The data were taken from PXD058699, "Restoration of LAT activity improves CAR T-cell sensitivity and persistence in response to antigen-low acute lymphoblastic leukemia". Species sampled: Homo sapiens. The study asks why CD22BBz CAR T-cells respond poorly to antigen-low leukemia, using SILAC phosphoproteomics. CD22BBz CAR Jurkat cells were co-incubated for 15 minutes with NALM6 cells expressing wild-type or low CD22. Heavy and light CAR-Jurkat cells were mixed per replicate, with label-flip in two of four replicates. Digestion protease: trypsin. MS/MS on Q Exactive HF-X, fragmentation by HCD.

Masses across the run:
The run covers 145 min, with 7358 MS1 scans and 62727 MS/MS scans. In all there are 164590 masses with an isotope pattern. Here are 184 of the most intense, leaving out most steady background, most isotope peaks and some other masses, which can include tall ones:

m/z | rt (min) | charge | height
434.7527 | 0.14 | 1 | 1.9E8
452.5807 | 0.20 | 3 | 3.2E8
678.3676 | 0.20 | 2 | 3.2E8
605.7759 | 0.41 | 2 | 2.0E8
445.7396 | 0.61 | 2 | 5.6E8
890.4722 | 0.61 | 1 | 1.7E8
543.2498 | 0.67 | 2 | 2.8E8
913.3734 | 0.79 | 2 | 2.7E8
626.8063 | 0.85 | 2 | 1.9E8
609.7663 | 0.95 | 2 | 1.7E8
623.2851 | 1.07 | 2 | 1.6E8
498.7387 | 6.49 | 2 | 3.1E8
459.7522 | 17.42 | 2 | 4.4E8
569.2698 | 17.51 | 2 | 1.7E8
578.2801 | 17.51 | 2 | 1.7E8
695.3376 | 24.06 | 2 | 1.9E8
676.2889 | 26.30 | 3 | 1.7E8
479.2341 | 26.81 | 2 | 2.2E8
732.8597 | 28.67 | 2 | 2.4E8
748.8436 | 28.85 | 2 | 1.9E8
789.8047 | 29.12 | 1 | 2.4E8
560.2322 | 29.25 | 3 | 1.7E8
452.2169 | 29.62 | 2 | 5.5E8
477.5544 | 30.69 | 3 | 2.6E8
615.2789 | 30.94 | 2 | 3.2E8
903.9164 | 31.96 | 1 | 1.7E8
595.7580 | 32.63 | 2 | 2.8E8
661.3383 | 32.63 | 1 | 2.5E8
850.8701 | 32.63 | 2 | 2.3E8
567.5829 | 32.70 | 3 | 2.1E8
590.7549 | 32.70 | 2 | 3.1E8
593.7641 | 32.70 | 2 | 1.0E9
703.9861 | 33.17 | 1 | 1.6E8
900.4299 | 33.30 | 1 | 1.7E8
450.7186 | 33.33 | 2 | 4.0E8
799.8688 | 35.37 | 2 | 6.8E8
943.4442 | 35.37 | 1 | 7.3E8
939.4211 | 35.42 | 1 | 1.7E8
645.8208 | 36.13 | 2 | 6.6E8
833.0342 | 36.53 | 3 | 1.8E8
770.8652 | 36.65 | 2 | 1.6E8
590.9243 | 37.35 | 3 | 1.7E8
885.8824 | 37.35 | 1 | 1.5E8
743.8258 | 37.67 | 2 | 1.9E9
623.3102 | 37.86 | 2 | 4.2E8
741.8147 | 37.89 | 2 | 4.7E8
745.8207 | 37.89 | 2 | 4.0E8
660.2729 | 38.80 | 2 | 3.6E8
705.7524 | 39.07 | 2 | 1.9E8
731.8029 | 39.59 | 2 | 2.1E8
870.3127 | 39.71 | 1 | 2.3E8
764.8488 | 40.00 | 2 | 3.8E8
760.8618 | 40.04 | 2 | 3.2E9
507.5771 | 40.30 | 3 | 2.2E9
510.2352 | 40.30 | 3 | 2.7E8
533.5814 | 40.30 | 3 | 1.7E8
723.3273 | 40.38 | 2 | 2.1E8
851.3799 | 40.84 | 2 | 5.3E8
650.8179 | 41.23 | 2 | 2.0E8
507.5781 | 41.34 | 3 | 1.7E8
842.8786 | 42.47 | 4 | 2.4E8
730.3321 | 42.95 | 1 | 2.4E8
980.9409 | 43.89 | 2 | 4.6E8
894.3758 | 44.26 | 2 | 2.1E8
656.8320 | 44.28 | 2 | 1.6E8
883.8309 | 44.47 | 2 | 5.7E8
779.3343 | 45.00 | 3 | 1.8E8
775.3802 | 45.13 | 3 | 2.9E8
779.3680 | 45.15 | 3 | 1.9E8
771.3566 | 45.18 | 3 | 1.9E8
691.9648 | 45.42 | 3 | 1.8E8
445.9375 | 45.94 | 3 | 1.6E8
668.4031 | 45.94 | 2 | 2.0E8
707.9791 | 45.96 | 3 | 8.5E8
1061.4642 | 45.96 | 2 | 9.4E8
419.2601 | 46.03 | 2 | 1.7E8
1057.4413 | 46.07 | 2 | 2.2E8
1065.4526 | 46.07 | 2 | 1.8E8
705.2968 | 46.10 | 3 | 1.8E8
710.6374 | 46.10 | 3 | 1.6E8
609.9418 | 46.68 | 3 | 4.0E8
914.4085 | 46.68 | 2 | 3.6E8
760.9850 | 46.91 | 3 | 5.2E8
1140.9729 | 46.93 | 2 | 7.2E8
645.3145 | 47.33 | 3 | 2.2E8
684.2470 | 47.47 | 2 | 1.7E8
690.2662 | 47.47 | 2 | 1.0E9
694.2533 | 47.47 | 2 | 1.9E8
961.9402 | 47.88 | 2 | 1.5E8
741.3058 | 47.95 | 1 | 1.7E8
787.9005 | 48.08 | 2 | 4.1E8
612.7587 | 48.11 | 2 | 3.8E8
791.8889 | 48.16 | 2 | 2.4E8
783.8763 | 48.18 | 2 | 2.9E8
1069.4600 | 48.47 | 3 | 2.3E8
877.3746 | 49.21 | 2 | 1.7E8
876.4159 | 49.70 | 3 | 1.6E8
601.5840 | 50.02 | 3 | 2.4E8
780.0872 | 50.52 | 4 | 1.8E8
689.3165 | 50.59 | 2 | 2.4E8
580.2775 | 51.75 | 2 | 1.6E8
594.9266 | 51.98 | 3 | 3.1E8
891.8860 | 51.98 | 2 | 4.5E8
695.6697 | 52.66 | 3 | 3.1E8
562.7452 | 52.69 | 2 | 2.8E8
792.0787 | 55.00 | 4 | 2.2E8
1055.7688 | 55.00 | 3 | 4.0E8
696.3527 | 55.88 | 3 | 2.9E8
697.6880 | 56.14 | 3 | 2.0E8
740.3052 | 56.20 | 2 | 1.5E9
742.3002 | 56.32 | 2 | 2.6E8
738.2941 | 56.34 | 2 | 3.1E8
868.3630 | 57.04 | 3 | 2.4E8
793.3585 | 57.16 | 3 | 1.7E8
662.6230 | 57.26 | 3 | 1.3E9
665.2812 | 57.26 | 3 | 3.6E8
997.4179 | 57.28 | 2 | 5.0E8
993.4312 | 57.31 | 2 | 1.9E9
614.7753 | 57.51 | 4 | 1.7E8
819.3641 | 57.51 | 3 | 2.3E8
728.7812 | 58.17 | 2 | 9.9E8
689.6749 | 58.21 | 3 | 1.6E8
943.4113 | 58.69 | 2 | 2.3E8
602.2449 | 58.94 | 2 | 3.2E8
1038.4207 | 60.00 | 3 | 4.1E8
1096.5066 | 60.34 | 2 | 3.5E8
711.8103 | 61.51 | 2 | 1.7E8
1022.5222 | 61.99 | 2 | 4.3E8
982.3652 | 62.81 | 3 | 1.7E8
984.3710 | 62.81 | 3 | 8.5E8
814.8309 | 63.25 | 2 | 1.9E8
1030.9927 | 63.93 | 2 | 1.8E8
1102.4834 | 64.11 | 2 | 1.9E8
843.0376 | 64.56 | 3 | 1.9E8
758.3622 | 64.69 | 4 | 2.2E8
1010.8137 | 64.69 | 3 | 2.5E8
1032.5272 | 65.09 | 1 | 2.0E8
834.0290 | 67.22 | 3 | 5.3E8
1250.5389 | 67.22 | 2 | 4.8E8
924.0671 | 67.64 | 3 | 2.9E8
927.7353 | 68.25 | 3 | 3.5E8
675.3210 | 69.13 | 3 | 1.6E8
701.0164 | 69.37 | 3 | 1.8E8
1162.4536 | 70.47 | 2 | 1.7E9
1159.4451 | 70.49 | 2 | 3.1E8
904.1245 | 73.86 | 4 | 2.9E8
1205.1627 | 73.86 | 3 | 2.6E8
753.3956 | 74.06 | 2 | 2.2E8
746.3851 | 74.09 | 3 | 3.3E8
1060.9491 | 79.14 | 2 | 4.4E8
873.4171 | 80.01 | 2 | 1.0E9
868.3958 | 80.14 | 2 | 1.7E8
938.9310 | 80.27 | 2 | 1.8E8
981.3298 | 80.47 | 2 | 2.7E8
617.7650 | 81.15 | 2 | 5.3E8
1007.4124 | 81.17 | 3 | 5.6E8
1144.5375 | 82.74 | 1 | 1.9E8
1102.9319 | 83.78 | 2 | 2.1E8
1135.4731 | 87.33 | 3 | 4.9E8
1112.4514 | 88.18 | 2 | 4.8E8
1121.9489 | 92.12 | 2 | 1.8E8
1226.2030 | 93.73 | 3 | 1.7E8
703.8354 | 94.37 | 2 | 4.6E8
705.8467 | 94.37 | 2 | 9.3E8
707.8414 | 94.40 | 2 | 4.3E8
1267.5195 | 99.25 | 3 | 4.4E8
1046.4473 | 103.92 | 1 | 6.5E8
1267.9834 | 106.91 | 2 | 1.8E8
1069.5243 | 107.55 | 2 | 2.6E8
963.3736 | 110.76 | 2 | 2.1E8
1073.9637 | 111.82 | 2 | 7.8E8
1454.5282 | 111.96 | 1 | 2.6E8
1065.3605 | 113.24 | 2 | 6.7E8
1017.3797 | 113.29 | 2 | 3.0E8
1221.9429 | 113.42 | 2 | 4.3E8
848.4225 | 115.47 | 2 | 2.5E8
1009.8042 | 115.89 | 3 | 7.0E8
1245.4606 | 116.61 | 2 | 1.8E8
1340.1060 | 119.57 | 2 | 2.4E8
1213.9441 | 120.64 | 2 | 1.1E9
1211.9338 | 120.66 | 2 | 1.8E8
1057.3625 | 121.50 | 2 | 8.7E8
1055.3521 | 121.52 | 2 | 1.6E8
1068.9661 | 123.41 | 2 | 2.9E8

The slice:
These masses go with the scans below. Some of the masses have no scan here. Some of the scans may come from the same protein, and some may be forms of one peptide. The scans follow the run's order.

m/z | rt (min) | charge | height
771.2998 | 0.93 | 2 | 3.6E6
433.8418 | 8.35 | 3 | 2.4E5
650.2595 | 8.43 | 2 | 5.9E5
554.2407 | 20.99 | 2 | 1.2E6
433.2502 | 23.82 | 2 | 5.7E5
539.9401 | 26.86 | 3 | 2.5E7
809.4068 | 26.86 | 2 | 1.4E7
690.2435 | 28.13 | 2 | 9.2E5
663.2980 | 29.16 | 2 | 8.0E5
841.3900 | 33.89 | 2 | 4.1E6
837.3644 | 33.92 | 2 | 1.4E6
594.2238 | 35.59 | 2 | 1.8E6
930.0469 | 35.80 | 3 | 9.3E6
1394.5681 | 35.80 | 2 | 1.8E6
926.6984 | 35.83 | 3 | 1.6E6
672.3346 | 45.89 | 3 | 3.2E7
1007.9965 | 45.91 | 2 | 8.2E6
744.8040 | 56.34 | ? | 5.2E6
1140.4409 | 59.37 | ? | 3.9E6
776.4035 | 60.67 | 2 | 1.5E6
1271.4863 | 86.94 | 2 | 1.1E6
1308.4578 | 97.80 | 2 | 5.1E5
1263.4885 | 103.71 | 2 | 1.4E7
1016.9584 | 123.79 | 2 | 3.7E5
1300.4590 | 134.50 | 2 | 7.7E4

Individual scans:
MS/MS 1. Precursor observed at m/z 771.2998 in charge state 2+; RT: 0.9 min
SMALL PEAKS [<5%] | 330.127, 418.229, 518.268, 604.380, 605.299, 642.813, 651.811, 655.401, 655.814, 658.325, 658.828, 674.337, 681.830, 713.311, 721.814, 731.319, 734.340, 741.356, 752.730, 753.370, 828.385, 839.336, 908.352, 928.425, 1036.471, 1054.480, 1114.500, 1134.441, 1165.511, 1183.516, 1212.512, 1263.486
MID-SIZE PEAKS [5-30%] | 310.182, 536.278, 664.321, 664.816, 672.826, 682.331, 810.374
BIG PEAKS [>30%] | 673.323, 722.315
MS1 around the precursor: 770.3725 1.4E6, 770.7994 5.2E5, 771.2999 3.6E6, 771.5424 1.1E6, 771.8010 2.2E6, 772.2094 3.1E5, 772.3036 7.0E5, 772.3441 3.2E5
Possible identities: {"R(+6.02)S(+79.97)WGHES(+79.97)PEER(+6.02)": 0.90}
Protein: G patch domain-containing protein 8 (GPATCH8, Q9UKJ3)
Peak identities:
| m/z | ion |
|---|---|
| 722.32 | prec-98^2 |
| 536.28 | y4 |
| 310.18 | y2 |
| 908.35 | b7-98 |
| 330.13 | b2 |
| 605.30 | y5-98 |
| 1114.50 | y9-98 |
| 741.36 | b6-98 |
| 928.43 | y8-98 |
| 1263.49 | b10-98 |
| 734.34 | y6-98 |
| 418.23 | b3-98 |
| 1134.44 | b9-98 |
| 518.27 | y4-18 |
| 839.34 | b6 |

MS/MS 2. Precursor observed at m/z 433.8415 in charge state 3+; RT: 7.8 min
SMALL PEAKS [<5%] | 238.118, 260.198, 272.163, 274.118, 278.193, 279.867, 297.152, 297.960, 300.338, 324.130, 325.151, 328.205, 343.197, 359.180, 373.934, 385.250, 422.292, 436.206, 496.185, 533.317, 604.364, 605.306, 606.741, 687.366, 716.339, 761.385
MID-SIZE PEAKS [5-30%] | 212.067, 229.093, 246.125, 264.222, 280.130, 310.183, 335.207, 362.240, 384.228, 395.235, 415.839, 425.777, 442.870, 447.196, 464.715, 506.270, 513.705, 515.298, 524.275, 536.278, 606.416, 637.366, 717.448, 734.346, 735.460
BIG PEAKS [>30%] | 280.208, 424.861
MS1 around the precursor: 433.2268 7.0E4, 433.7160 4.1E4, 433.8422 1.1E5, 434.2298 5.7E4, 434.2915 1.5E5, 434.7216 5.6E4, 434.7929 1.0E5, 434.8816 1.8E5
Possible identities: {"SWGHES(+79.97)PEER(+6.02)": 0.99}
Protein: G patch domain-containing protein 8 (GPATCH8, Q9UKJ3)
Peak identities:
| m/z | ion |
|---|---|
| 246.13 | a2 |
| 734.35 | y6-98 |
| 536.28 | y4 |
| 310.18 | y2 |
| 464.72 | y8-98^2 |
| 513.71 | y8^2 |
| 606.74 | y9^2 |
| 436.21 | y7-98^2 |
| 605.31 | y5-98 |
| 274.12 | b2 |

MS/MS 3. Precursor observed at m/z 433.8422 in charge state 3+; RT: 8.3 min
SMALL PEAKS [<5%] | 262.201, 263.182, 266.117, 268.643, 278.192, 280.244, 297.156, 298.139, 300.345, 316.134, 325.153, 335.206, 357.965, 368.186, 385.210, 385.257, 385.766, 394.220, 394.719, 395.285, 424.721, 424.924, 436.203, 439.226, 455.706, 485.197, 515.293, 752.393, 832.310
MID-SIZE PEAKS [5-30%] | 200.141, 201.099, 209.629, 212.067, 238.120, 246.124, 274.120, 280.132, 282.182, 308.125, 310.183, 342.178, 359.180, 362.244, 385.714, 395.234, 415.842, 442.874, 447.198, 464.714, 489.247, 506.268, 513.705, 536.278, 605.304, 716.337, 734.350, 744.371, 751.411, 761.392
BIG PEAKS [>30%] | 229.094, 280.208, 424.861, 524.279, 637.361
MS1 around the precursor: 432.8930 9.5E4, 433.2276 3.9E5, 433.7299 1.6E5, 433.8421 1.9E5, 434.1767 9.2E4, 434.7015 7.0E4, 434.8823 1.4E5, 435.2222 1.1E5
The same precursor as scan 2 and at about the same time. Recurring here: scan 2's b2, y2, y4 and y8^2.
Possible identities: {"SWGHES(+79.97)PEER(+6.02)": 0.99}
Protein: G patch domain-containing protein 8 (GPATCH8, Q9UKJ3)
Peak identities:
| m/z | ion |
|---|---|
| 734.35 | y6-98 |
| 246.12 | a2 |
| 310.18 | y2 |
| 536.28 | y4 |
| 464.71 | y8-98^2 |
| 513.71 | y8^2 |
| 605.30 | y5-98 |
| 274.12 | b2 |
| 436.20 | y7-98^2 |
| 485.20 | y7^2 |
| 439.23 | y3 |
| 268.64 | y4^2 |

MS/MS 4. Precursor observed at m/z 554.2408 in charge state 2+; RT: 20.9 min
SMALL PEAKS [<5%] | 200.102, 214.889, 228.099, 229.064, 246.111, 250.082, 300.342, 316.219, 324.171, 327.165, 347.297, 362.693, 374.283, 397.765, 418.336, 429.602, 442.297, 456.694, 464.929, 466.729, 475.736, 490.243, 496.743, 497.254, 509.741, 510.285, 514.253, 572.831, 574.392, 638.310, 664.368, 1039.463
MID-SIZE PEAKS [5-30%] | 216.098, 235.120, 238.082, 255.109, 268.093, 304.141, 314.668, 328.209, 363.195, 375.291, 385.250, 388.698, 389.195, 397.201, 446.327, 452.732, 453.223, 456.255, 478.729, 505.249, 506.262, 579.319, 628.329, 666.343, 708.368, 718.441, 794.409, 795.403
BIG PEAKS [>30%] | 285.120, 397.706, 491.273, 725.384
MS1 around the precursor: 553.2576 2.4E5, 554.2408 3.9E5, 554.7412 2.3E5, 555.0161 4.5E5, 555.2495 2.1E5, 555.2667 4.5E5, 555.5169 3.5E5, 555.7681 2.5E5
Possible identities: {"SQS(+79.97)PHYFR(+6.02)": 0.99}
Protein: G patch domain-containing protein 8 (GPATCH8, Q9UKJ3)
Peak identities:
| m/z | ion |
|---|---|
| 397.71 | y6-98^2 |
| 725.38 | y5 |
| 491.27 | y3 |
| 285.12 | b3-98 |
| 505.25 | prec-98^2 |
| 363.20 | y5^2 |
| 794.41 | y6-98 |
| 628.33 | y4 |
| 328.21 | y2 |
| 216.10 | b2 |
| 235.12 | int PH |
| 314.67 | y4^2 |

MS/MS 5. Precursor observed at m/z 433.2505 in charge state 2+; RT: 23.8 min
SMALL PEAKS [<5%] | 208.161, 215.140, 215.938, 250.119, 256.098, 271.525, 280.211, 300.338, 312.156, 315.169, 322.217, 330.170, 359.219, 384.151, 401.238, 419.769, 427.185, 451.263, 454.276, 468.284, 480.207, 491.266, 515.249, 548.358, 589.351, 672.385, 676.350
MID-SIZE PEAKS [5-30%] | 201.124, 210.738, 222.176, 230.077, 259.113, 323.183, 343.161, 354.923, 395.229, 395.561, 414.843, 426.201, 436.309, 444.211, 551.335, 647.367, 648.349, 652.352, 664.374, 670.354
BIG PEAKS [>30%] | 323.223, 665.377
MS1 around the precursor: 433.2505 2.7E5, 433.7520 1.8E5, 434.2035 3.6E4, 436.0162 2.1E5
Possible identities: {"SLNDITAK(+4.03)": 0.99}
Protein: ATP synthase peripheral stalk subunit OSCP, mitochondrial (ATP5PO, P48047)
Peak identities:
| m/z | ion |
|---|---|
| 665.38 | y6 |
| 323.22 | y3 |
| 201.12 | b2 |
| 343.16 | int LND |
| 551.34 | y5 |
| 436.31 | y4 |
| 230.08 | int ND |
| 222.18 | y2 |
| 648.35 | y6-17 |
| 444.21 | int NDIT |
| 647.37 | y6-18 |
| 215.14 | int IT |
| 315.17 | b3 |

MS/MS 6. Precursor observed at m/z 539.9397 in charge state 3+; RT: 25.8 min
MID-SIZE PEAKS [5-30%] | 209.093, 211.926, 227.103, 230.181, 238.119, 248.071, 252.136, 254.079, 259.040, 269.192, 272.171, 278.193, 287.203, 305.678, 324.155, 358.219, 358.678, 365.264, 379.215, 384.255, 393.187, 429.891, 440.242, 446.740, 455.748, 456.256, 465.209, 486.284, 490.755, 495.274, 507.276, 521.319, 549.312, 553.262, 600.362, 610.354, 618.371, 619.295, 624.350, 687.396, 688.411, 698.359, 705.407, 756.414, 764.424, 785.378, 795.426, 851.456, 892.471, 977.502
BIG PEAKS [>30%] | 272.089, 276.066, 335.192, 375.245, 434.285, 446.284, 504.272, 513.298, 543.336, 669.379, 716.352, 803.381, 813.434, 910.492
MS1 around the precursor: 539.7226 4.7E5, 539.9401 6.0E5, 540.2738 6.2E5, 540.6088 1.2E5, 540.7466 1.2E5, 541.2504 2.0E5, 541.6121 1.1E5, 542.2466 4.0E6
Possible identities: {"GPK(+4.03)PEPPGSGS(+79.97)PAPPR(+6.02)": 0.90, "GPK(+4.03)PEPPGS(+79.97)GSPAPPR(+6.02)": 0.05}
The site of the modification is ambiguous.
Protein: G patch domain-containing protein 8 (GPATCH8, Q9UKJ3)
Peak identities for the first candidate:
| m/z | ion |
|---|---|
| 375.25 | y3 |
| 513.30 | b5 |
| 504.27 | y11-98^2 |
| 543.34 | y5 |
| 813.43 | y9-98 |
| 910.49 | y10-98 |
| 669.38 | y7-98 |
| 335.19 | y7-98^2 |
| 446.28 | y4 |
| 756.41 | y8-98 |
| 272.17 | y5^2 |
| 610.35 | b6 |
| 305.68 | b6^2 |
| 455.75 | y10-98^2 |
| 227.10 | int PE |
| 287.20 | b3 |
| 209.09 | int PE-18 |
| 230.18 | int PK(+4.03) |
| 764.42 | b8 |
| 507.28 | prec-98^3 |
| 977.50 | b11-98 |
| 269.19 | b3-18 |
| 384.26 | b4 |
| 358.22 | y3-17 |
| 278.19 | y2 |
| 553.26 | y11^2 |
| 324.16 | int PEP |
| 252.14 | int PPG |
| 851.46 | b9 |

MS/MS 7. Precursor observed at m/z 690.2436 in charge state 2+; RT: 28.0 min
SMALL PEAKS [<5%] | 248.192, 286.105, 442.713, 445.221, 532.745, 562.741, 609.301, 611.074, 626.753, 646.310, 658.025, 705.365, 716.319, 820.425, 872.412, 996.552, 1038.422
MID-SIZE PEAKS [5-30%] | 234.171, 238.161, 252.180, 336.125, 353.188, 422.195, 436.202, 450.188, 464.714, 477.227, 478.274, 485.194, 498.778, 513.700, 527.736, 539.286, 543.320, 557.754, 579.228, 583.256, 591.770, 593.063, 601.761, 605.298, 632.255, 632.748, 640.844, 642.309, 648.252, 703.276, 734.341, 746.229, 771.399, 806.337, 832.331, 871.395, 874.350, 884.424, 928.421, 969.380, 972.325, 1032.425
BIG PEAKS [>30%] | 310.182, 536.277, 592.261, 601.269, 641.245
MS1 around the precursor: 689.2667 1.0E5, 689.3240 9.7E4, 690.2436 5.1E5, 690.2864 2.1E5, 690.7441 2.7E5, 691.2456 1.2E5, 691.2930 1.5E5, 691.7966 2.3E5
Compared with scan 3, this peptide measures about 79.97 Da heavier. Recurring here: that scan's y2, y4, y7^2 and y8^2.
Possible identities: {"S(+79.97)WGHES(+79.97)PEER(+6.02)": 0.99}
Protein: G patch domain-containing protein 8 (GPATCH8, Q9UKJ3)
Peak identities:
| m/z | ion |
|---|---|
| 641.25 | prec-98^2 |
| 536.28 | y4 |
| 310.18 | y2 |
| 485.19 | y7^2 |
| 734.34 | y6-98 |
| 436.20 | y7-98^2 |
| 513.70 | y8^2 |
| 422.20 | y3-17 |
| 605.30 | y5-98 |
| 579.23 | b5-98 |
| 746.23 | b6-98 |
| 871.40 | y7-98 |
| 450.19 | b4-98 |
| 464.71 | y8-98^2 |
| 969.38 | y7 |
| 703.28 | y5 |
| 972.33 | b8-98 |
| 928.42 | y8-98 |
| 557.75 | y9-98^2 |

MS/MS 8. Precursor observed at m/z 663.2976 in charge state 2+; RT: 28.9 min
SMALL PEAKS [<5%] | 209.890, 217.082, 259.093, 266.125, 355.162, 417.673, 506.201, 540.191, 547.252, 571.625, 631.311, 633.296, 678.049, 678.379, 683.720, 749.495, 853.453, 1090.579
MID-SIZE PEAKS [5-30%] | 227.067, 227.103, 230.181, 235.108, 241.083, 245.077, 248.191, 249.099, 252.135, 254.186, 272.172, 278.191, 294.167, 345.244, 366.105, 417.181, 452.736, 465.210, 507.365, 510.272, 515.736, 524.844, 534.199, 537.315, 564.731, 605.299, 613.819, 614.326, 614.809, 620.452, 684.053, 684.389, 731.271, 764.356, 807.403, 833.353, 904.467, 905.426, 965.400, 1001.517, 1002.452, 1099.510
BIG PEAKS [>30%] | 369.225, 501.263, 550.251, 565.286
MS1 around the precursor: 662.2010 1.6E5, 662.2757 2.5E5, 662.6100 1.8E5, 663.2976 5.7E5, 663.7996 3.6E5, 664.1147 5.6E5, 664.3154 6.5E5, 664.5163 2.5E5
Possible identities: {"PEPPGSGS(+79.97)PAPPR": 0.75, "PEPPGS(+79.97)GSPAPPR": 0.20}
The site of the modification is ambiguous.
Protein: G patch domain-containing protein 8 (GPATCH8, Q9UKJ3)
Peak identities for the first candidate:
| m/z | ion |
|---|---|
| 550.25 | y11^2 |
| 501.26 | y11-98^2 |
| 369.23 | y3 |
| 537.32 | y5 |
| 227.10 | b2 |
| 272.17 | y2 |
| 452.74 | y10-98^2 |
| 1002.45 | y10 |
| 1001.52 | y11-98 |
| 904.47 | y10-98 |
| 252.14 | int PPG |
| 547.25 | b6-18 |

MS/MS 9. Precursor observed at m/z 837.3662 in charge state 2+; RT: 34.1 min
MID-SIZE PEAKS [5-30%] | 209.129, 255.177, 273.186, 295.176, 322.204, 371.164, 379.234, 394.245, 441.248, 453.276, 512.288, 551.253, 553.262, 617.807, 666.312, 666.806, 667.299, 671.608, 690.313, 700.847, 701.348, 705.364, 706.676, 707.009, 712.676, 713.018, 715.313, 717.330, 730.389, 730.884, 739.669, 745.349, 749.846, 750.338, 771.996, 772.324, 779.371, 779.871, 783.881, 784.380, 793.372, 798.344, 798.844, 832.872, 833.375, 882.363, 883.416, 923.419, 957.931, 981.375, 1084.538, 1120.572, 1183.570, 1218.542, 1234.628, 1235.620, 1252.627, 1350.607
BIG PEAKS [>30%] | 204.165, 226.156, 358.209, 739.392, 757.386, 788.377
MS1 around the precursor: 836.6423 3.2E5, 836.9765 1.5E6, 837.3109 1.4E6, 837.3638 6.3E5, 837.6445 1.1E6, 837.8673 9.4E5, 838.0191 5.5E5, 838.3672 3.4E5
Possible identities: {"KPS(+79.97)VSEEVQAT(+79.97)PNK": 0.90, "KPSVS(+79.97)EEVQAT(+79.97)PNK": 0.05}
The site of the modification is ambiguous.
Protein: G patch domain-containing protein 8 (GPATCH8, Q9UKJ3)
Peak identities for the first candidate:
| m/z | ion |
|---|---|
| 788.38 | prec-98^2 |
| 226.16 | b2 |
| 358.21 | y3 |
| 1350.61 | y12-98 |
| 1218.54 | b11-98 |
| 209.13 | b2-17 |
| 441.25 | y4-98 |
| 1084.54 | y10-98 |
| 394.25 | b4-98 |
| 715.31 | b13-98^2 |
| 295.18 | b3-98 |
| 512.29 | y5-98 |

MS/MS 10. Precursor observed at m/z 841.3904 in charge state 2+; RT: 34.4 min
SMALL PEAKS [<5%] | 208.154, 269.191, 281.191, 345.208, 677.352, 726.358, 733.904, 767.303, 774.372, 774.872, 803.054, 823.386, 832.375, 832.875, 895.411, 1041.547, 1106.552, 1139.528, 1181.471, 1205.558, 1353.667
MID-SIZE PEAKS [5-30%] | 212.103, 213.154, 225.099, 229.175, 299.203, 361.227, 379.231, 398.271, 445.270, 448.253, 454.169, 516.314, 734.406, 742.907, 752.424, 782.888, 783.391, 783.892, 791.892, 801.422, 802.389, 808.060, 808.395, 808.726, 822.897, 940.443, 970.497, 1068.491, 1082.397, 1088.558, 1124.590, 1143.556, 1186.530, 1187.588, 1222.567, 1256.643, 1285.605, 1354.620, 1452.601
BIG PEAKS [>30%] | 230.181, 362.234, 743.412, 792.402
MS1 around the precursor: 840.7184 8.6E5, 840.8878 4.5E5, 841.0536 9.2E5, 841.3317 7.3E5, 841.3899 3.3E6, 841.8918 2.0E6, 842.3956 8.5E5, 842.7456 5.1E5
Possible identities: {"K(+4.03)PS(+79.97)VSEEVQAT(+79.97)PNK(+4.03)": 0.95}
Protein: G patch domain-containing protein 8 (GPATCH8, Q9UKJ3)
Peak identities:
| m/z | ion |
|---|---|
| 792.40 | prec-98^2 |
| 230.18 | b2 |
| 362.23 | y3 |
| 1354.62 | y12-98 |
| 1222.57 | b11-98 |
| 1186.53 | y10 |
| 445.27 | y4-98 |
| 213.15 | b2-17 |
| 398.27 | b4-98 |
| 1088.56 | y10-98 |
| 299.20 | b3-98 |
| 1452.60 | y12 |
| 212.10 | int PN |
| 516.31 | y5-98 |
| 1285.61 | y11 |
| 940.44 | b8 |
| 1068.49 | b9 |
| 1041.55 | b10-98 |
| 345.21 | y3-17 |
| 832.88 | prec-17^2 |
| 1139.53 | b10 |
| 832.38 | prec-18^2 |

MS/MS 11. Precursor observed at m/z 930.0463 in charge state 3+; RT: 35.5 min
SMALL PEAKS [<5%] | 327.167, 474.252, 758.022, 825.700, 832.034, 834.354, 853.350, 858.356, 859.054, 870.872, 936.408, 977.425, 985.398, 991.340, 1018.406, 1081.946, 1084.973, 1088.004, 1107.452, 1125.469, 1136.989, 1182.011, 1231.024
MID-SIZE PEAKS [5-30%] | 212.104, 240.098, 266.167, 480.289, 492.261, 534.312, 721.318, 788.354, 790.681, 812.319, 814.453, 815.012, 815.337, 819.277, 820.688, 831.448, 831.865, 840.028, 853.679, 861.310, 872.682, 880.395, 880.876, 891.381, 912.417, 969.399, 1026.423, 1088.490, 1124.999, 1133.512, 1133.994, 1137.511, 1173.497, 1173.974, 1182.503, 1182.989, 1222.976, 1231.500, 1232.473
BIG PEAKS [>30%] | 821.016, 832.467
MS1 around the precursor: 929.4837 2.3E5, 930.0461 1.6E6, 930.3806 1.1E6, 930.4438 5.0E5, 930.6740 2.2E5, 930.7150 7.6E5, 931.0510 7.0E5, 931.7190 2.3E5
Possible identities: {"ATGPPSQNSNIGTGR(+6.02)GS(+79.97)EGDC(+57.02)S(+79.97)PEDK(+4.03)": 0.65, "ATGPPSQNSNIGT(+79.97)GR(+6.02)GSEGDC(+57.02)S(+79.97)PEDK(+4.03)": 0.25}
The site of the modification is ambiguous.
Protein: G patch domain-containing protein 8 (GPATCH8, Q9UKJ3)
Peak identities for the first candidate:
| m/z | ion |
|---|---|
| 1182.50 | y22-98^2 |
| 853.68 | y23^3 |
| 492.26 | y4 |
| 1231.50 | y22^2 |
| 212.10 | b3-18 |
| 812.32 | y15-98^2 |
| 1026.42 | y19-98^2 |
| 266.17 | y2 |
| 1173.97 | y21-18^2 |
| 872.68 | y24^3 |
| 819.28 | y6 |
| 969.40 | y18-98^2 |
| 721.32 | y6-98 |
| 1222.98 | y22-17^2 |
| 861.31 | y15^2 |
| 1231.02 | y23-98^2 |
| 936.41 | b10-18 |
| 327.17 | b4 |
| 991.34 | y8 |
| 1018.41 | y18^2 |
| 474.25 | y4-18 |

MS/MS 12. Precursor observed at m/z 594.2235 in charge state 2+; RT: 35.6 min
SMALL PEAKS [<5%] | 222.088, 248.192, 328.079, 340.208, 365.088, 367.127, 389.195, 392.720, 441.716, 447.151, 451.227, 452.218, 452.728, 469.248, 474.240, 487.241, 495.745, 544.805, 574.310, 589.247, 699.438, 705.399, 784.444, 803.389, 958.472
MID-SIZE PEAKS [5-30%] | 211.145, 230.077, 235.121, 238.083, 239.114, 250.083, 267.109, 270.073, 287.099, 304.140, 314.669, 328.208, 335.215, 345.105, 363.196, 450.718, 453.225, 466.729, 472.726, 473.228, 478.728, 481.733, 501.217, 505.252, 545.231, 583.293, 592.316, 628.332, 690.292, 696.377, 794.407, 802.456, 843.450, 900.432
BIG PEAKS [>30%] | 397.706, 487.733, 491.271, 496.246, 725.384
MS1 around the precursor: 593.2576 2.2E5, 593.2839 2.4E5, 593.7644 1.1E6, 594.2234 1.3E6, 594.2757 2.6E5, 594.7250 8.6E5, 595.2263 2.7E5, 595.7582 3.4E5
Compared with scan 4, the neutral mass is about 79.97 Da heavier. Shared peaks include that scan's y2, y3, y4, y4^2, y5 and y5^2.
Possible identities: {"S(+79.97)QS(+79.97)PHYFR(+6.02)": 0.99}
Protein: G patch domain-containing protein 8 (GPATCH8, Q9UKJ3)
Peak identities:
| m/z | ion |
|---|---|
| 725.38 | y5 |
| 491.27 | y3 |
| 397.71 | y6-98^2 |
| 545.23 | prec-98^2 |
| 363.20 | y5^2 |
| 328.21 | y2 |
| 628.33 | y4 |
| 794.41 | y6-98 |
| 314.67 | y4^2 |
| 365.09 | b3-98 |
| 474.24 | y3-17 |

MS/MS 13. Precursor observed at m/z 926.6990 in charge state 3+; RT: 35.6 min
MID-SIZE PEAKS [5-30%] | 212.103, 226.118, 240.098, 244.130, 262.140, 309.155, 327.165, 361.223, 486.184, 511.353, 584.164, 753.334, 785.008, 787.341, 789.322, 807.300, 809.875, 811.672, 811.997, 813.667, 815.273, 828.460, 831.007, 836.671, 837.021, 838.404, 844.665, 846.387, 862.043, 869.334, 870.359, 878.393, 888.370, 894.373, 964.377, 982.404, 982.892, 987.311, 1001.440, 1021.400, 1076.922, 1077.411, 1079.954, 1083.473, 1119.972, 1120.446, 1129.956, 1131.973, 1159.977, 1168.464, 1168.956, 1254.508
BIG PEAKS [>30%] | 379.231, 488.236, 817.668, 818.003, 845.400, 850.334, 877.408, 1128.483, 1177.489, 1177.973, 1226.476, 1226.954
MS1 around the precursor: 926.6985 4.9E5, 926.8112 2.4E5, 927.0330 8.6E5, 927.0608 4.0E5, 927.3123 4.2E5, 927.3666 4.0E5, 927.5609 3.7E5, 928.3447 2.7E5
Possible identities: {"ATGPPSQNSNIGTGRGS(+79.97)EGDC(+57.02)S(+79.97)PEDK": 0.70, "ATGPPSQNSNIGT(+79.97)GRGSEGDC(+57.02)S(+79.97)PEDK": 0.20}
The site of the modification is ambiguous.
Protein: G patch domain-containing protein 8 (GPATCH8, Q9UKJ3)
Peak identities for the first candidate:
| m/z | ion |
|---|---|
| 1177.49 | y22-98^2 |
| 488.24 | y4 |
| 1226.48 | y22^2 |
| 850.33 | y23^3 |
| 327.17 | b4 |
| 869.33 | y24^3 |
| 212.10 | b3-18 |
| 262.14 | y2 |
| 1021.40 | y19-98^2 |
| 309.16 | b4-18 |
| 807.30 | y15-98^2 |
| 982.40 | b20^2 |
| 815.27 | y6 |
| 964.38 | y18-98^2 |
| 987.31 | y8 |
| 244.13 | y2-18 |
| 1254.51 | y24-98^2 |

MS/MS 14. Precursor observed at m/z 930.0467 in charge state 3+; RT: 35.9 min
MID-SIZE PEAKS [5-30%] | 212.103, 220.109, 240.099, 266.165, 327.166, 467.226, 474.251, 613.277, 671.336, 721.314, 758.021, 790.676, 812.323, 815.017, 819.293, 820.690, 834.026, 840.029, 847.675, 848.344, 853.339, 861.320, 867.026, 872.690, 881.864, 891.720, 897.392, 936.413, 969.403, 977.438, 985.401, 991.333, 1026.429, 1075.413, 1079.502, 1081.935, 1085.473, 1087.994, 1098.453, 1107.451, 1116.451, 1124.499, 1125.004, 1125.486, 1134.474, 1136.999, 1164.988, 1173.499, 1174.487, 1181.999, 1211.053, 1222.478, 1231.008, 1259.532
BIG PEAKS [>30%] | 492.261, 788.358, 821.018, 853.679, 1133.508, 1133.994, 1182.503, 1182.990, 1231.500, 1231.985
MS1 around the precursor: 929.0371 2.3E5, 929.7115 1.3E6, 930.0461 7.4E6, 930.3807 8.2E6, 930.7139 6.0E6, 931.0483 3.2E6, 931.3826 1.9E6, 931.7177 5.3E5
Possible identities: {"ATGPPSQNSNIGTGR(+6.02)GS(+79.97)EGDC(+57.02)S(+79.97)PEDK(+4.03)": 0.75, "ATGPPSQNSNIGT(+79.97)GR(+6.02)GSEGDC(+57.02)S(+79.97)PEDK(+4.03)": 0.15}
The site of the modification is ambiguous.
Protein: G patch domain-containing protein 8 (GPATCH8, Q9UKJ3)
Peak identities for the first candidate:
| m/z | ion |
|---|---|
| 1182.50 | y22-98^2 |
| 492.26 | y4 |
| 853.68 | y23^3 |
| 1231.50 | y22^2 |
| 212.10 | b3-18 |
| 266.17 | y2 |
| 1026.43 | y19-98^2 |
| 819.29 | y6 |
| 327.17 | b4 |
| 969.40 | y18-98^2 |
| 812.32 | y15-98^2 |
| 721.31 | y6-98 |
| 1075.41 | y19^2 |
| 861.32 | y15^2 |
| 991.33 | y8 |
| 1259.53 | y24-98^2 |
| 1222.48 | y22-18^2 |
| 936.41 | b10-18 |
| 474.25 | y4-18 |
| 1231.01 | y23-98^2 |
| 897.39 | prec-98^3 |

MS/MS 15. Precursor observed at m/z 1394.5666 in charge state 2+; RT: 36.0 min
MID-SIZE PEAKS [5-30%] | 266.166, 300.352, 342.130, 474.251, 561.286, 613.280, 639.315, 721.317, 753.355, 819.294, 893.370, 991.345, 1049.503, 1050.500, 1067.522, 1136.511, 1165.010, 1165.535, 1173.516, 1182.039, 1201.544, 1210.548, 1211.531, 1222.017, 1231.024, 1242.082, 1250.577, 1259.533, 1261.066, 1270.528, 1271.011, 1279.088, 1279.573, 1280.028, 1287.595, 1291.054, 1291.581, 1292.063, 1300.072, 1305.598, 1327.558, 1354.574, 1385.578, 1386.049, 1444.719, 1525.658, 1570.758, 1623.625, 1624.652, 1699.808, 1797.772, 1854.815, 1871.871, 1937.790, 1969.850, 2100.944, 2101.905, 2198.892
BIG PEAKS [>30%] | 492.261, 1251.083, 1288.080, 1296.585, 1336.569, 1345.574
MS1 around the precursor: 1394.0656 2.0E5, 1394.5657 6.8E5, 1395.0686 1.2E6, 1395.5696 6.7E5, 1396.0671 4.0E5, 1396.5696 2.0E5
Possible identities: {"ATGPPSQNSNIGTGR(+6.02)GS(+79.97)EGDC(+57.02)S(+79.97)PEDK(+4.03)": 0.85, "ATGPPSQNSNIGT(+79.97)GR(+6.02)GSEGDC(+57.02)S(+79.97)PEDK(+4.03)": 0.10}
The site of the modification is ambiguous.
Protein: G patch domain-containing protein 8 (GPATCH8, Q9UKJ3)
Peak identities for the first candidate:
| m/z | ion |
|---|---|
| 1345.57 | prec-98^2 |
| 492.26 | y4 |
| 1231.02 | y23-98^2 |
| 1871.87 | b20-98 |
| 721.32 | y6-98 |
| 1259.53 | y24-98^2 |
| 1969.85 | b20 |
| 2198.89 | b22-98 |
| 819.29 | y6 |
| 474.25 | y4-18 |
| 1067.52 | b11 |
| 1386.05 | prec-17^2 |
| 1271.01 | y23-18^2 |
| 1623.63 | y15-98 |
| 1385.58 | prec-18^2 |
| 1699.81 | b18-98 |
| 1570.76 | b17-98 |
| 1050.50 | b11-17 |
| 266.17 | y2 |
| 1444.72 | b15 |
| 1280.03 | y23^2 |
| 991.35 | y8 |
| 639.32 | b7 |
| 561.29 | y5-98 |
| 1270.53 | b25-98^2 |
| 342.13 | int PED |
| 753.36 | b8 |
| 893.37 | y8-98 |
| 1797.77 | b18 |
| 1937.79 | y18-98 |
| 1049.50 | b11-18 |
| 1854.82 | b19 |

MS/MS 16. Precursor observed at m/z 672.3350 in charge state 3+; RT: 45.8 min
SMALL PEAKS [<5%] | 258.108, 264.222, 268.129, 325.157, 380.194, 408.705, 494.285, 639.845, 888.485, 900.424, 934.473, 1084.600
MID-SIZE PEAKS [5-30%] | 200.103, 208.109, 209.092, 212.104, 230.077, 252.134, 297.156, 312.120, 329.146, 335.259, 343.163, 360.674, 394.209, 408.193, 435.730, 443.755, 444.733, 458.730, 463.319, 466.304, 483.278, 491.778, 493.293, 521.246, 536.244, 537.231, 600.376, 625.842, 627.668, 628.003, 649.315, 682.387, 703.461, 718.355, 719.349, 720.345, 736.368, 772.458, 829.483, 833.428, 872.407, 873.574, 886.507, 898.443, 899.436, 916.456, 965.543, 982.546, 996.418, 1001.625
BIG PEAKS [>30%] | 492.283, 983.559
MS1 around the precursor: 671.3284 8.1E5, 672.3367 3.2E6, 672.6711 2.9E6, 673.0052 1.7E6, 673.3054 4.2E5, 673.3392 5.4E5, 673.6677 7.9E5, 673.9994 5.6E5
Possible identities: {"QPAQELS(+79.97)PTPGGTAHQALK(+4.03)": 0.98}
Protein: Centrosomal protein of 131 kDa (CEP131, Q9UPN4)
Peak identities:
| m/z | ion |
|---|---|
| 492.28 | y10^2 |
| 983.56 | y10 |
| 886.51 | y9 |
| 537.23 | b5-17 |
| 209.09 | b2-17 |
| 200.10 | int AQ |
| 297.16 | b3 |
| 736.37 | b7-98 |
| 829.48 | y8 |
| 600.38 | y5 |
| 625.84 | y13-98^2 |
| 483.28 | y10-18^2 |
| 329.15 | int AQE |
| 212.10 | int PGG |
| 443.76 | y9^2 |
| 682.39 | y14-98^2 |
| 965.54 | y10-18 |
| 463.32 | y4 |
| 521.25 | int PGGTAH |
| 536.24 | b5-18 |
| 335.26 | y3 |
| 772.46 | y7 |
| 208.11 | b2-18 |
| 1084.60 | y11 |
| 934.47 | b9-98 |
| 264.22 | y2 |
| 258.11 | int QE |

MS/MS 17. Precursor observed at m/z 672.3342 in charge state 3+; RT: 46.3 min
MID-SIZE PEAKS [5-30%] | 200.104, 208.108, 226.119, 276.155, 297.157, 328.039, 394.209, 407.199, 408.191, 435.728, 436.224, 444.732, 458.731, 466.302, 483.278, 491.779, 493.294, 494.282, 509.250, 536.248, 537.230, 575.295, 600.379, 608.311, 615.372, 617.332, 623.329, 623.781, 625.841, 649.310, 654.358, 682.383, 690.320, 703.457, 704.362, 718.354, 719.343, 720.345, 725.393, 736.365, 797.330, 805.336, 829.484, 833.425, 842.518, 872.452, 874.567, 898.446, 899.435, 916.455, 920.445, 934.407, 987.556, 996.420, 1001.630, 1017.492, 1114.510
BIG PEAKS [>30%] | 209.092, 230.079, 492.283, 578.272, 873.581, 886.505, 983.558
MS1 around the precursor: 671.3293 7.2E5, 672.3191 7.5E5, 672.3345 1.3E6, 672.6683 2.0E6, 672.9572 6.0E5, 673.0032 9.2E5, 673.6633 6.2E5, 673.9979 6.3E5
The same precursor as scan 16. Recurring here: scan 16's b3, y5, y8, y9, y10 and y10^2.
Possible identities: {"QPAQELS(+79.97)PTPGGTAHQALK(+4.03)": 0.95, "QPAQELSPT(+79.97)PGGTAHQALK(+4.03)": 0.05}
The site of the modification is ambiguous.
Protein: Centrosomal protein of 131 kDa (CEP131, Q9UPN4)
Peak identities for the first candidate:
| m/z | ion |
|---|---|
| 492.28 | y10^2 |
| 983.56 | y10 |
| 209.09 | b2-17 |
| 886.51 | y9 |
| 408.19 | b4-17 |
| 537.23 | b5-17 |
| 297.16 | b3 |
| 208.11 | b2-18 |
| 736.37 | b7-98 |
| 625.84 | y13-98^2 |
| 483.28 | y10-18^2 |
| 600.38 | y5 |
| 829.48 | y8 |
| 226.12 | b2 |
| 536.25 | b5-18 |
| 682.38 | y14-98^2 |

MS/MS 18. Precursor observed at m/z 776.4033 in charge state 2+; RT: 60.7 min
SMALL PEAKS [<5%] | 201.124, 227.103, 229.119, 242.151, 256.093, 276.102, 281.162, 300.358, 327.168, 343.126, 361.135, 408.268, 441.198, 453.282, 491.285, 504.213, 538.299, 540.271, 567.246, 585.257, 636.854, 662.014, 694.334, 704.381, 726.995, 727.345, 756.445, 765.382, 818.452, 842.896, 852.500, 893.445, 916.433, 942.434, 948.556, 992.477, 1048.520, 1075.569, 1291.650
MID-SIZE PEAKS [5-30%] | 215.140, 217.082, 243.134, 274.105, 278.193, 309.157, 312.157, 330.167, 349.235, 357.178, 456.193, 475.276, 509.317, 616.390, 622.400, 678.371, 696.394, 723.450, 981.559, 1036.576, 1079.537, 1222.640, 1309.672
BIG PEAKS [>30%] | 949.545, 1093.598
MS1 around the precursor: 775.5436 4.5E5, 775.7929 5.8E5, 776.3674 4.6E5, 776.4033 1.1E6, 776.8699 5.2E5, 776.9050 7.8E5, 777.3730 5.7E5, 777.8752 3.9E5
Possible identities: {"LESEGSPETLTNLR(+6.02)": 0.99}
Protein: Very-long-chain (3R)-3-hydroxyacyl-CoA dehydratase 3 (HACD3, Q9P035)
Peak identities:
| m/z | ion |
|---|---|
| 949.55 | y8 |
| 1093.60 | y10 |
| 1309.67 | y12 |
| 215.14 | a2 |
| 243.13 | b2 |
| 1036.58 | y9 |
| 475.28 | y8^2 |
| 723.45 | y6 |
| 217.08 | int ES |
| 509.32 | y4 |
| 1222.64 | y11 |
| 330.17 | b3 |
| 274.11 | int SEG |
| 622.40 | y5 |
| 312.16 | b3-18 |
| 361.14 | int SEGS |
| 441.20 | b4-18 |
| 256.09 | int SEG-18 |
| 538.30 | y10-18^2 |
| 227.10 | int PE |
| 585.26 | b6-18 |
| 408.27 | y3 |

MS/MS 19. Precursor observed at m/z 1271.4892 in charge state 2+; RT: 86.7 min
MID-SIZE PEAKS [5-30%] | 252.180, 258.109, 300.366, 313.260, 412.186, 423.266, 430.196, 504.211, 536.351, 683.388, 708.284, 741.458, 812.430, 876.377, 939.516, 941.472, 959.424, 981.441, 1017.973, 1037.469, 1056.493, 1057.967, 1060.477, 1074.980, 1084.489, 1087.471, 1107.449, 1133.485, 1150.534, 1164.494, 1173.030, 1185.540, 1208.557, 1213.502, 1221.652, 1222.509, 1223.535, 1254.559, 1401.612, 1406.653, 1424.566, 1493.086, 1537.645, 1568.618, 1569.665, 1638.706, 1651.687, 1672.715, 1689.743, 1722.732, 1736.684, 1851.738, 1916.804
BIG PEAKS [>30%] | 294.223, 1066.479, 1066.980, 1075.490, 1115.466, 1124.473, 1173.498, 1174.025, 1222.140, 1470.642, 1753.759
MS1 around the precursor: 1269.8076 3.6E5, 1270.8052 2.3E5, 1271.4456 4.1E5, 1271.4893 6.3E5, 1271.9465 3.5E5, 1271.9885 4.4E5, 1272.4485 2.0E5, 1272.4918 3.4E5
Possible identities: {"TAAGEYDS(+79.97)VSES(+79.97)EDEEM(+15.99)LEIR(+6.02)": 0.85, "TAAGEYDS(+79.97)VS(+79.97)ESEDEEM(+15.99)LEIR(+6.02)": 0.15}
The site of the modification is ambiguous.
Protein: GTP-binding protein 4 (GTPBP4, Q9BZE4)
Peak identities for the first candidate:
| m/z | ion |
|---|---|
| 1470.64 | y12-98 |
| 294.22 | y2 |
| 1056.49 | y8 |
| 1568.62 | y12 |
| 423.27 | y3 |
| 1222.51 | prec-98^2 |
| 1185.54 | y9 |
| 430.20 | b5 |
| 258.11 | int AGE |
| 941.47 | y7 |
| 812.43 | y6 |
| 536.35 | y4 |
| 1851.74 | y15-98 |
| 412.19 | b5-18 |
| 876.38 | b9-98 |
| 1254.56 | y10-98 |
| 708.28 | b7 |
| 683.39 | y5 |

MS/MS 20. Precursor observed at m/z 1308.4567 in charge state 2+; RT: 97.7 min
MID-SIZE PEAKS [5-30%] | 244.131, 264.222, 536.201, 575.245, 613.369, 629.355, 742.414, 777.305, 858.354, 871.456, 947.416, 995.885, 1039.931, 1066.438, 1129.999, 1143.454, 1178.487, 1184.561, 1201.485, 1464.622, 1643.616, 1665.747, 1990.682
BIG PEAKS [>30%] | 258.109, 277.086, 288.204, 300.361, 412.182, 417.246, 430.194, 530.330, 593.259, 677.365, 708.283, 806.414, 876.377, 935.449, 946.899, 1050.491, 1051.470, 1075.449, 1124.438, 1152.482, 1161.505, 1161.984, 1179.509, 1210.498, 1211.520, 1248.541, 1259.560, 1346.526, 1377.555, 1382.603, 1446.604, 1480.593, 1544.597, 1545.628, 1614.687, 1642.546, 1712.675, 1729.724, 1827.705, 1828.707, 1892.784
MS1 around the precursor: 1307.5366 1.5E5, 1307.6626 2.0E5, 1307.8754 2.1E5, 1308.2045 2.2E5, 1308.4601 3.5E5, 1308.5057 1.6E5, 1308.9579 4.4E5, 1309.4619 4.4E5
Relative to scan 19, this peptide measures about 73.93 Da heavier. Recurring here: that scan's b5 and b7. Moved by the same mass: that scan's y12 to 1642.55.
Possible identities: {"TAAGEYDS(+79.97)VS(+79.97)ES(+79.97)EDEEM(+15.99)LEIR": 0.98}
Protein: GTP-binding protein 4 (GTPBP4, Q9BZE4)
Peak identities:
| m/z | ion |
|---|---|
| 1544.60 | y12-98 |
| 288.20 | y2 |
| 417.25 | y3 |
| 935.45 | y7 |
| 1161.51 | y9-18 |
| 530.33 | y4 |
| 806.41 | y6 |
| 1346.53 | y10 |
| 430.19 | b5 |
| 1050.49 | y8 |
| 1248.54 | y10-98 |
| 258.11 | int AGE |
| 708.28 | b7 |
| 677.37 | y5 |
| 1179.51 | y9 |
| 876.38 | b9-98 |
| 277.09 | int EM(+15.99) |
| 1642.55 | y12 |
| 593.26 | b6 |
| 412.18 | b5-18 |
| 244.13 | b3 |
| 613.37 | y5-64 |
| 575.25 | b6-18 |
| 742.41 | y6-64 |
| 871.46 | y7-64 |
| 777.31 | b8-98 |

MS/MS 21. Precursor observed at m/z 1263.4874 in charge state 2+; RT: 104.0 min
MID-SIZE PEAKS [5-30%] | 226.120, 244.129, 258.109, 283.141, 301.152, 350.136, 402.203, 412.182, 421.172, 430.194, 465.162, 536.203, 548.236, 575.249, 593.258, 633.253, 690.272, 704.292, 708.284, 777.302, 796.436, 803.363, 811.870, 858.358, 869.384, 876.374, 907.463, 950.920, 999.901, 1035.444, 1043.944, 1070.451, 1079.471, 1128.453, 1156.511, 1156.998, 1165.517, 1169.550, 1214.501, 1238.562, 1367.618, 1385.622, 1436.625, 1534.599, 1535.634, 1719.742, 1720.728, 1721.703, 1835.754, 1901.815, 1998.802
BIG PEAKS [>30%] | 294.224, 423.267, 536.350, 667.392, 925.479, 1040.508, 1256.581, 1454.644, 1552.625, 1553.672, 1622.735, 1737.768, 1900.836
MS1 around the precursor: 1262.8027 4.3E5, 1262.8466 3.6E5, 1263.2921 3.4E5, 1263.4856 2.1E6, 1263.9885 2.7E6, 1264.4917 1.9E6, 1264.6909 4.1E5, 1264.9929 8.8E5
Compared with scan 19, the neutral mass is about 16.00 Da lighter. Recurring here: that scan's b5, b7, y2, y3 and y4. Shifted by that mass: scan 19's y5 to 667.39, y6 to 796.44, y7 to 925.48, y8 to 1040.51, y9 to 1169.55.
Possible identities: {"TAAGEYDS(+79.97)VS(+79.97)ESEDEEMLEIR(+6.02)": 0.90, "TAAGEYDS(+79.97)VSES(+79.97)EDEEMLEIR(+6.02)": 0.05}
The site of the modification is ambiguous.
Protein: GTP-binding protein 4 (GTPBP4, Q9BZE4)
Peak identities for the first candidate:
| m/z | ion |
|---|---|
| 1454.64 | y12-98 |
| 1256.58 | y10 |
| 294.22 | y2 |
| 423.27 | y3 |
| 1552.63 | y12 |
| 1040.51 | y8 |
| 667.39 | y5 |
| 925.48 | y7 |
| 536.35 | y4 |
| 796.44 | y6 |
| 1720.73 | y14-98 |
| 1169.55 | y9 |
| 430.19 | b5 |
| 258.11 | int AGE |
| 1835.75 | y15-98 |
| 412.18 | b5-18 |
| 1385.62 | y11 |
| 876.37 | b9-98 |
| 1367.62 | y11-18 |
| 575.25 | b6-18 |
| 708.28 | b7 |
| 1238.56 | y10-18 |
| 593.26 | b6 |
| 1998.80 | y16-98 |
| 301.15 | b4 |
| 244.13 | b3 |
| 777.30 | b8-98 |
| 1534.60 | y12-18 |
| 226.12 | b3-18 |
| 350.14 | int GEY |
| 1128.45 | y19-98^2 |
| 999.90 | y16-98^2 |
| 421.17 | int AGEY |
| 690.27 | b7-18 |
| 907.46 | y7-18 |
| 1214.50 | prec-98^2 |
| 465.16 | int GEYD |
| 283.14 | b4-18 |

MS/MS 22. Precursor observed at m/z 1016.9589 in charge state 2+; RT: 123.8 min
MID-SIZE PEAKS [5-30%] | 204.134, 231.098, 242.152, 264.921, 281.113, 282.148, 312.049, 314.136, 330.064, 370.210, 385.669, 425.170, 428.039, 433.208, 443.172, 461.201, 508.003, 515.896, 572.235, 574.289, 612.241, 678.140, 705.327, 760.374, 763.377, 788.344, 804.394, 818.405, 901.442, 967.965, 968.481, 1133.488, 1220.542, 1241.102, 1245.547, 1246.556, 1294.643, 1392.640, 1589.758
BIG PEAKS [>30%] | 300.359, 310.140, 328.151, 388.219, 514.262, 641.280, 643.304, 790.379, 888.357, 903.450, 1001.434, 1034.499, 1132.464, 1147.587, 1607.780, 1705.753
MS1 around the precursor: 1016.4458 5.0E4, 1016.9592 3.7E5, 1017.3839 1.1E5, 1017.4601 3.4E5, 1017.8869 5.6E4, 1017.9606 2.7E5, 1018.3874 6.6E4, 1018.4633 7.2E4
Possible identities: {"PTEPTDFLMLFEGS(+79.97)PSGK": 0.98}
Protein: Centrosomal protein of 131 kDa (CEP131, Q9UPN4)
Peak identities:
| m/z | ion |
|---|---|
| 310.14 | b3-18 |
| 1607.78 | y15-98 |
| 388.22 | y4 |
| 790.38 | y8-98 |
| 328.15 | b3 |
| 1034.50 | y10-98 |
| 888.36 | y8 |
| 903.45 | y9-98 |
| 514.26 | y6-98 |
| 1132.46 | y10 |
| 1001.43 | y9 |
| 1147.59 | y11-98 |
| 641.28 | b6 |
| 643.30 | y7-98 |
| 1705.75 | y15 |
| 1294.64 | y12-98 |
| 967.97 | prec-98^2 |
| 314.14 | int PTD |
| 612.24 | y6 |
| 574.29 | y11-98^2 |
| 1392.64 | y12 |
| 804.39 | y15-98^2 |
| 461.20 | int PTDF |
| 1246.56 | y11 13C |
| 1245.55 | y11 |
| 901.44 | b8 |
| 705.33 | int PTDFLM |
| 788.34 | b7 |
| 231.10 | int TE |
| 204.13 | y2 |
| 370.21 | y4-18 |

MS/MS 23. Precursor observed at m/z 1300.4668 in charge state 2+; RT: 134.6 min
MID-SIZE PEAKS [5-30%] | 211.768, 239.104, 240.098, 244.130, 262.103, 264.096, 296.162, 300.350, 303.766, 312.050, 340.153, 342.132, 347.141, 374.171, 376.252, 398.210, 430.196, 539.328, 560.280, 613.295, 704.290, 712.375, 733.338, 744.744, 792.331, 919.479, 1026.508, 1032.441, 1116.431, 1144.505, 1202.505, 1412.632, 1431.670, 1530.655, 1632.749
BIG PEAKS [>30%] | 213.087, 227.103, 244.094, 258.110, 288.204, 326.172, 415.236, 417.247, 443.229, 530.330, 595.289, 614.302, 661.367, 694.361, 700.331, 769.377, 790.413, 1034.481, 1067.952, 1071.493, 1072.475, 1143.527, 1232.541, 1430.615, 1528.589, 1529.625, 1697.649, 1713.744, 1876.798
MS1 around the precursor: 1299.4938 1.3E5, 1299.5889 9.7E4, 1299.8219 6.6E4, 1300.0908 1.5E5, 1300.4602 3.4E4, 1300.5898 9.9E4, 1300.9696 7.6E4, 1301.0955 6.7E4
Relative to scan 20, this peptide measures about 15.98 Da lighter. Recurring here: scan 20's b3, b5, y2, y3 and y4.
Possible identities: {"TAAGEYDS(+79.97)VS(+79.97)ES(+79.97)EDEEMLEIR": 0.70, "TAAGEY(+79.97)DSVS(+79.97)ES(+79.97)EDEEMLEIR": 0.15}
The site of the modification is ambiguous.
Protein: GTP-binding protein 4 (GTPBP4, Q9BZE4)
Peak identities for the first candidate:
| m/z | ion |
|---|---|
| 417.25 | y3 |
| 288.20 | y2 |
| 1528.59 | y12-98 |
| 1232.54 | y10-98 |
| 661.37 | y5 |
| 530.33 | y4 |
| 258.11 | int AGE |
| 790.41 | y6 |
| 1034.48 | y8 |
| 244.13 | b3 |
| 240.10 | int AGE-18 |
| 430.20 | b5 |

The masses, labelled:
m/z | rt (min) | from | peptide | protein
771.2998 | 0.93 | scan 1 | R(+6.02)S(+79.97)WGHES(+79.97)PEER(+6.02) | GPATCH8
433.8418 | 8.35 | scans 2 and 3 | SWGHES(+79.97)PEER(+6.02) | GPATCH8
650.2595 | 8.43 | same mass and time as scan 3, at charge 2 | SWGHES(+79.97)PEER(+6.02) | GPATCH8
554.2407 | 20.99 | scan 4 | SQS(+79.97)PHYFR(+6.02) | GPATCH8
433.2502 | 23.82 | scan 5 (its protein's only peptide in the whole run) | SLNDITAK(+4.03) | ATP5PO (rests on one peptide)
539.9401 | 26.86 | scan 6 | GPK(+4.03)PEPPGSGS(+79.97)PAPPR(+6.02) (site uncertain) | GPATCH8
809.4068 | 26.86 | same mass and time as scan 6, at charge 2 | GPK(+4.03)PEPPGSGS(+79.97)PAPPR(+6.02) (site uncertain) | GPATCH8
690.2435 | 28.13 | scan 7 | S(+79.97)WGHES(+79.97)PEER(+6.02) | GPATCH8
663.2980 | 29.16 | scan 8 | PEPPGSGS(+79.97)PAPPR (site uncertain) | GPATCH8
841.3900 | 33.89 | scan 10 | K(+4.03)PS(+79.97)VSEEVQAT(+79.97)PNK(+4.03) | GPATCH8
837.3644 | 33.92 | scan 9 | KPS(+79.97)VSEEVQAT(+79.97)PNK (site uncertain) | GPATCH8
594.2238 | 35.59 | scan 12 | S(+79.97)QS(+79.97)PHYFR(+6.02) | GPATCH8
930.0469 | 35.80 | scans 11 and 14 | ATGPPSQNSNIGTGR(+6.02)GS(+79.97)EGDC(+57.02)S(+79.97)PEDK(+4.03) (site uncertain) | GPATCH8
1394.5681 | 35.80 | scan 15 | ATGPPSQNSNIGTGR(+6.02)GS(+79.97)EGDC(+57.02)S(+79.97)PEDK(+4.03) (site uncertain) | GPATCH8
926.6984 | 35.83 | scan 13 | ATGPPSQNSNIGTGRGS(+79.97)EGDC(+57.02)S(+79.97)PEDK (site uncertain) | GPATCH8
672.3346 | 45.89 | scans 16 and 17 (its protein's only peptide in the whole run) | QPAQELS(+79.97)PTPGGTAHQALK(+4.03) | CEP131 (rests on one peptide)
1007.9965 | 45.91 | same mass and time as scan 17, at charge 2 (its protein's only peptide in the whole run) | QPAQELS(+79.97)PTPGGTAHQALK(+4.03) (site uncertain) | CEP131 (rests on one peptide)
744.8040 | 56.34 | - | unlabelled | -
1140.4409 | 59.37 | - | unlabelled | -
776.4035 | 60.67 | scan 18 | LESEGSPETLTNLR(+6.02) | HACD3
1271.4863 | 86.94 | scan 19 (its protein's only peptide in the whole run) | TAAGEYDS(+79.97)VSES(+79.97)EDEEM(+15.99)LEIR(+6.02) (site uncertain) | GTPBP4 (rests on one peptide)
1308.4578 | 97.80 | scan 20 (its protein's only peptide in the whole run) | TAAGEYDS(+79.97)VS(+79.97)ES(+79.97)EDEEM(+15.99)LEIR | GTPBP4 (rests on one peptide)
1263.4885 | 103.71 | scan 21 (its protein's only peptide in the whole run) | TAAGEYDS(+79.97)VS(+79.97)ESEDEEMLEIR(+6.02) (site uncertain) | GTPBP4 (rests on one peptide)
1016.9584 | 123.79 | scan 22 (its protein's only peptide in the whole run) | PTEPTDFLMLFEGS(+79.97)PSGK | CEP131 (rests on one peptide)
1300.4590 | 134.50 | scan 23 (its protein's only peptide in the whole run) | TAAGEYDS(+79.97)VS(+79.97)ES(+79.97)EDEEMLEIR (site uncertain) | GTPBP4 (rests on one peptide)

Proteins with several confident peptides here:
- Scans 1, 2, 3, 4, 6, 7, 8, 9, 10, 11, 12, 13, 14 and 15: 7 peptides of G patch domain-containing protein 8 (GPATCH8, Q9UKJ3). These scans cover residues 730-745, 1008-1018, 1033-1040, 1060-1085 and 1105-1118 of its 1502 residues.
- Scans 16, 17 and 22: 2 peptides of Centrosomal protein of 131 kDa (CEP131, Q9UPN4). These scans cover residues 92-109 and 375-393 of its 1083 residues.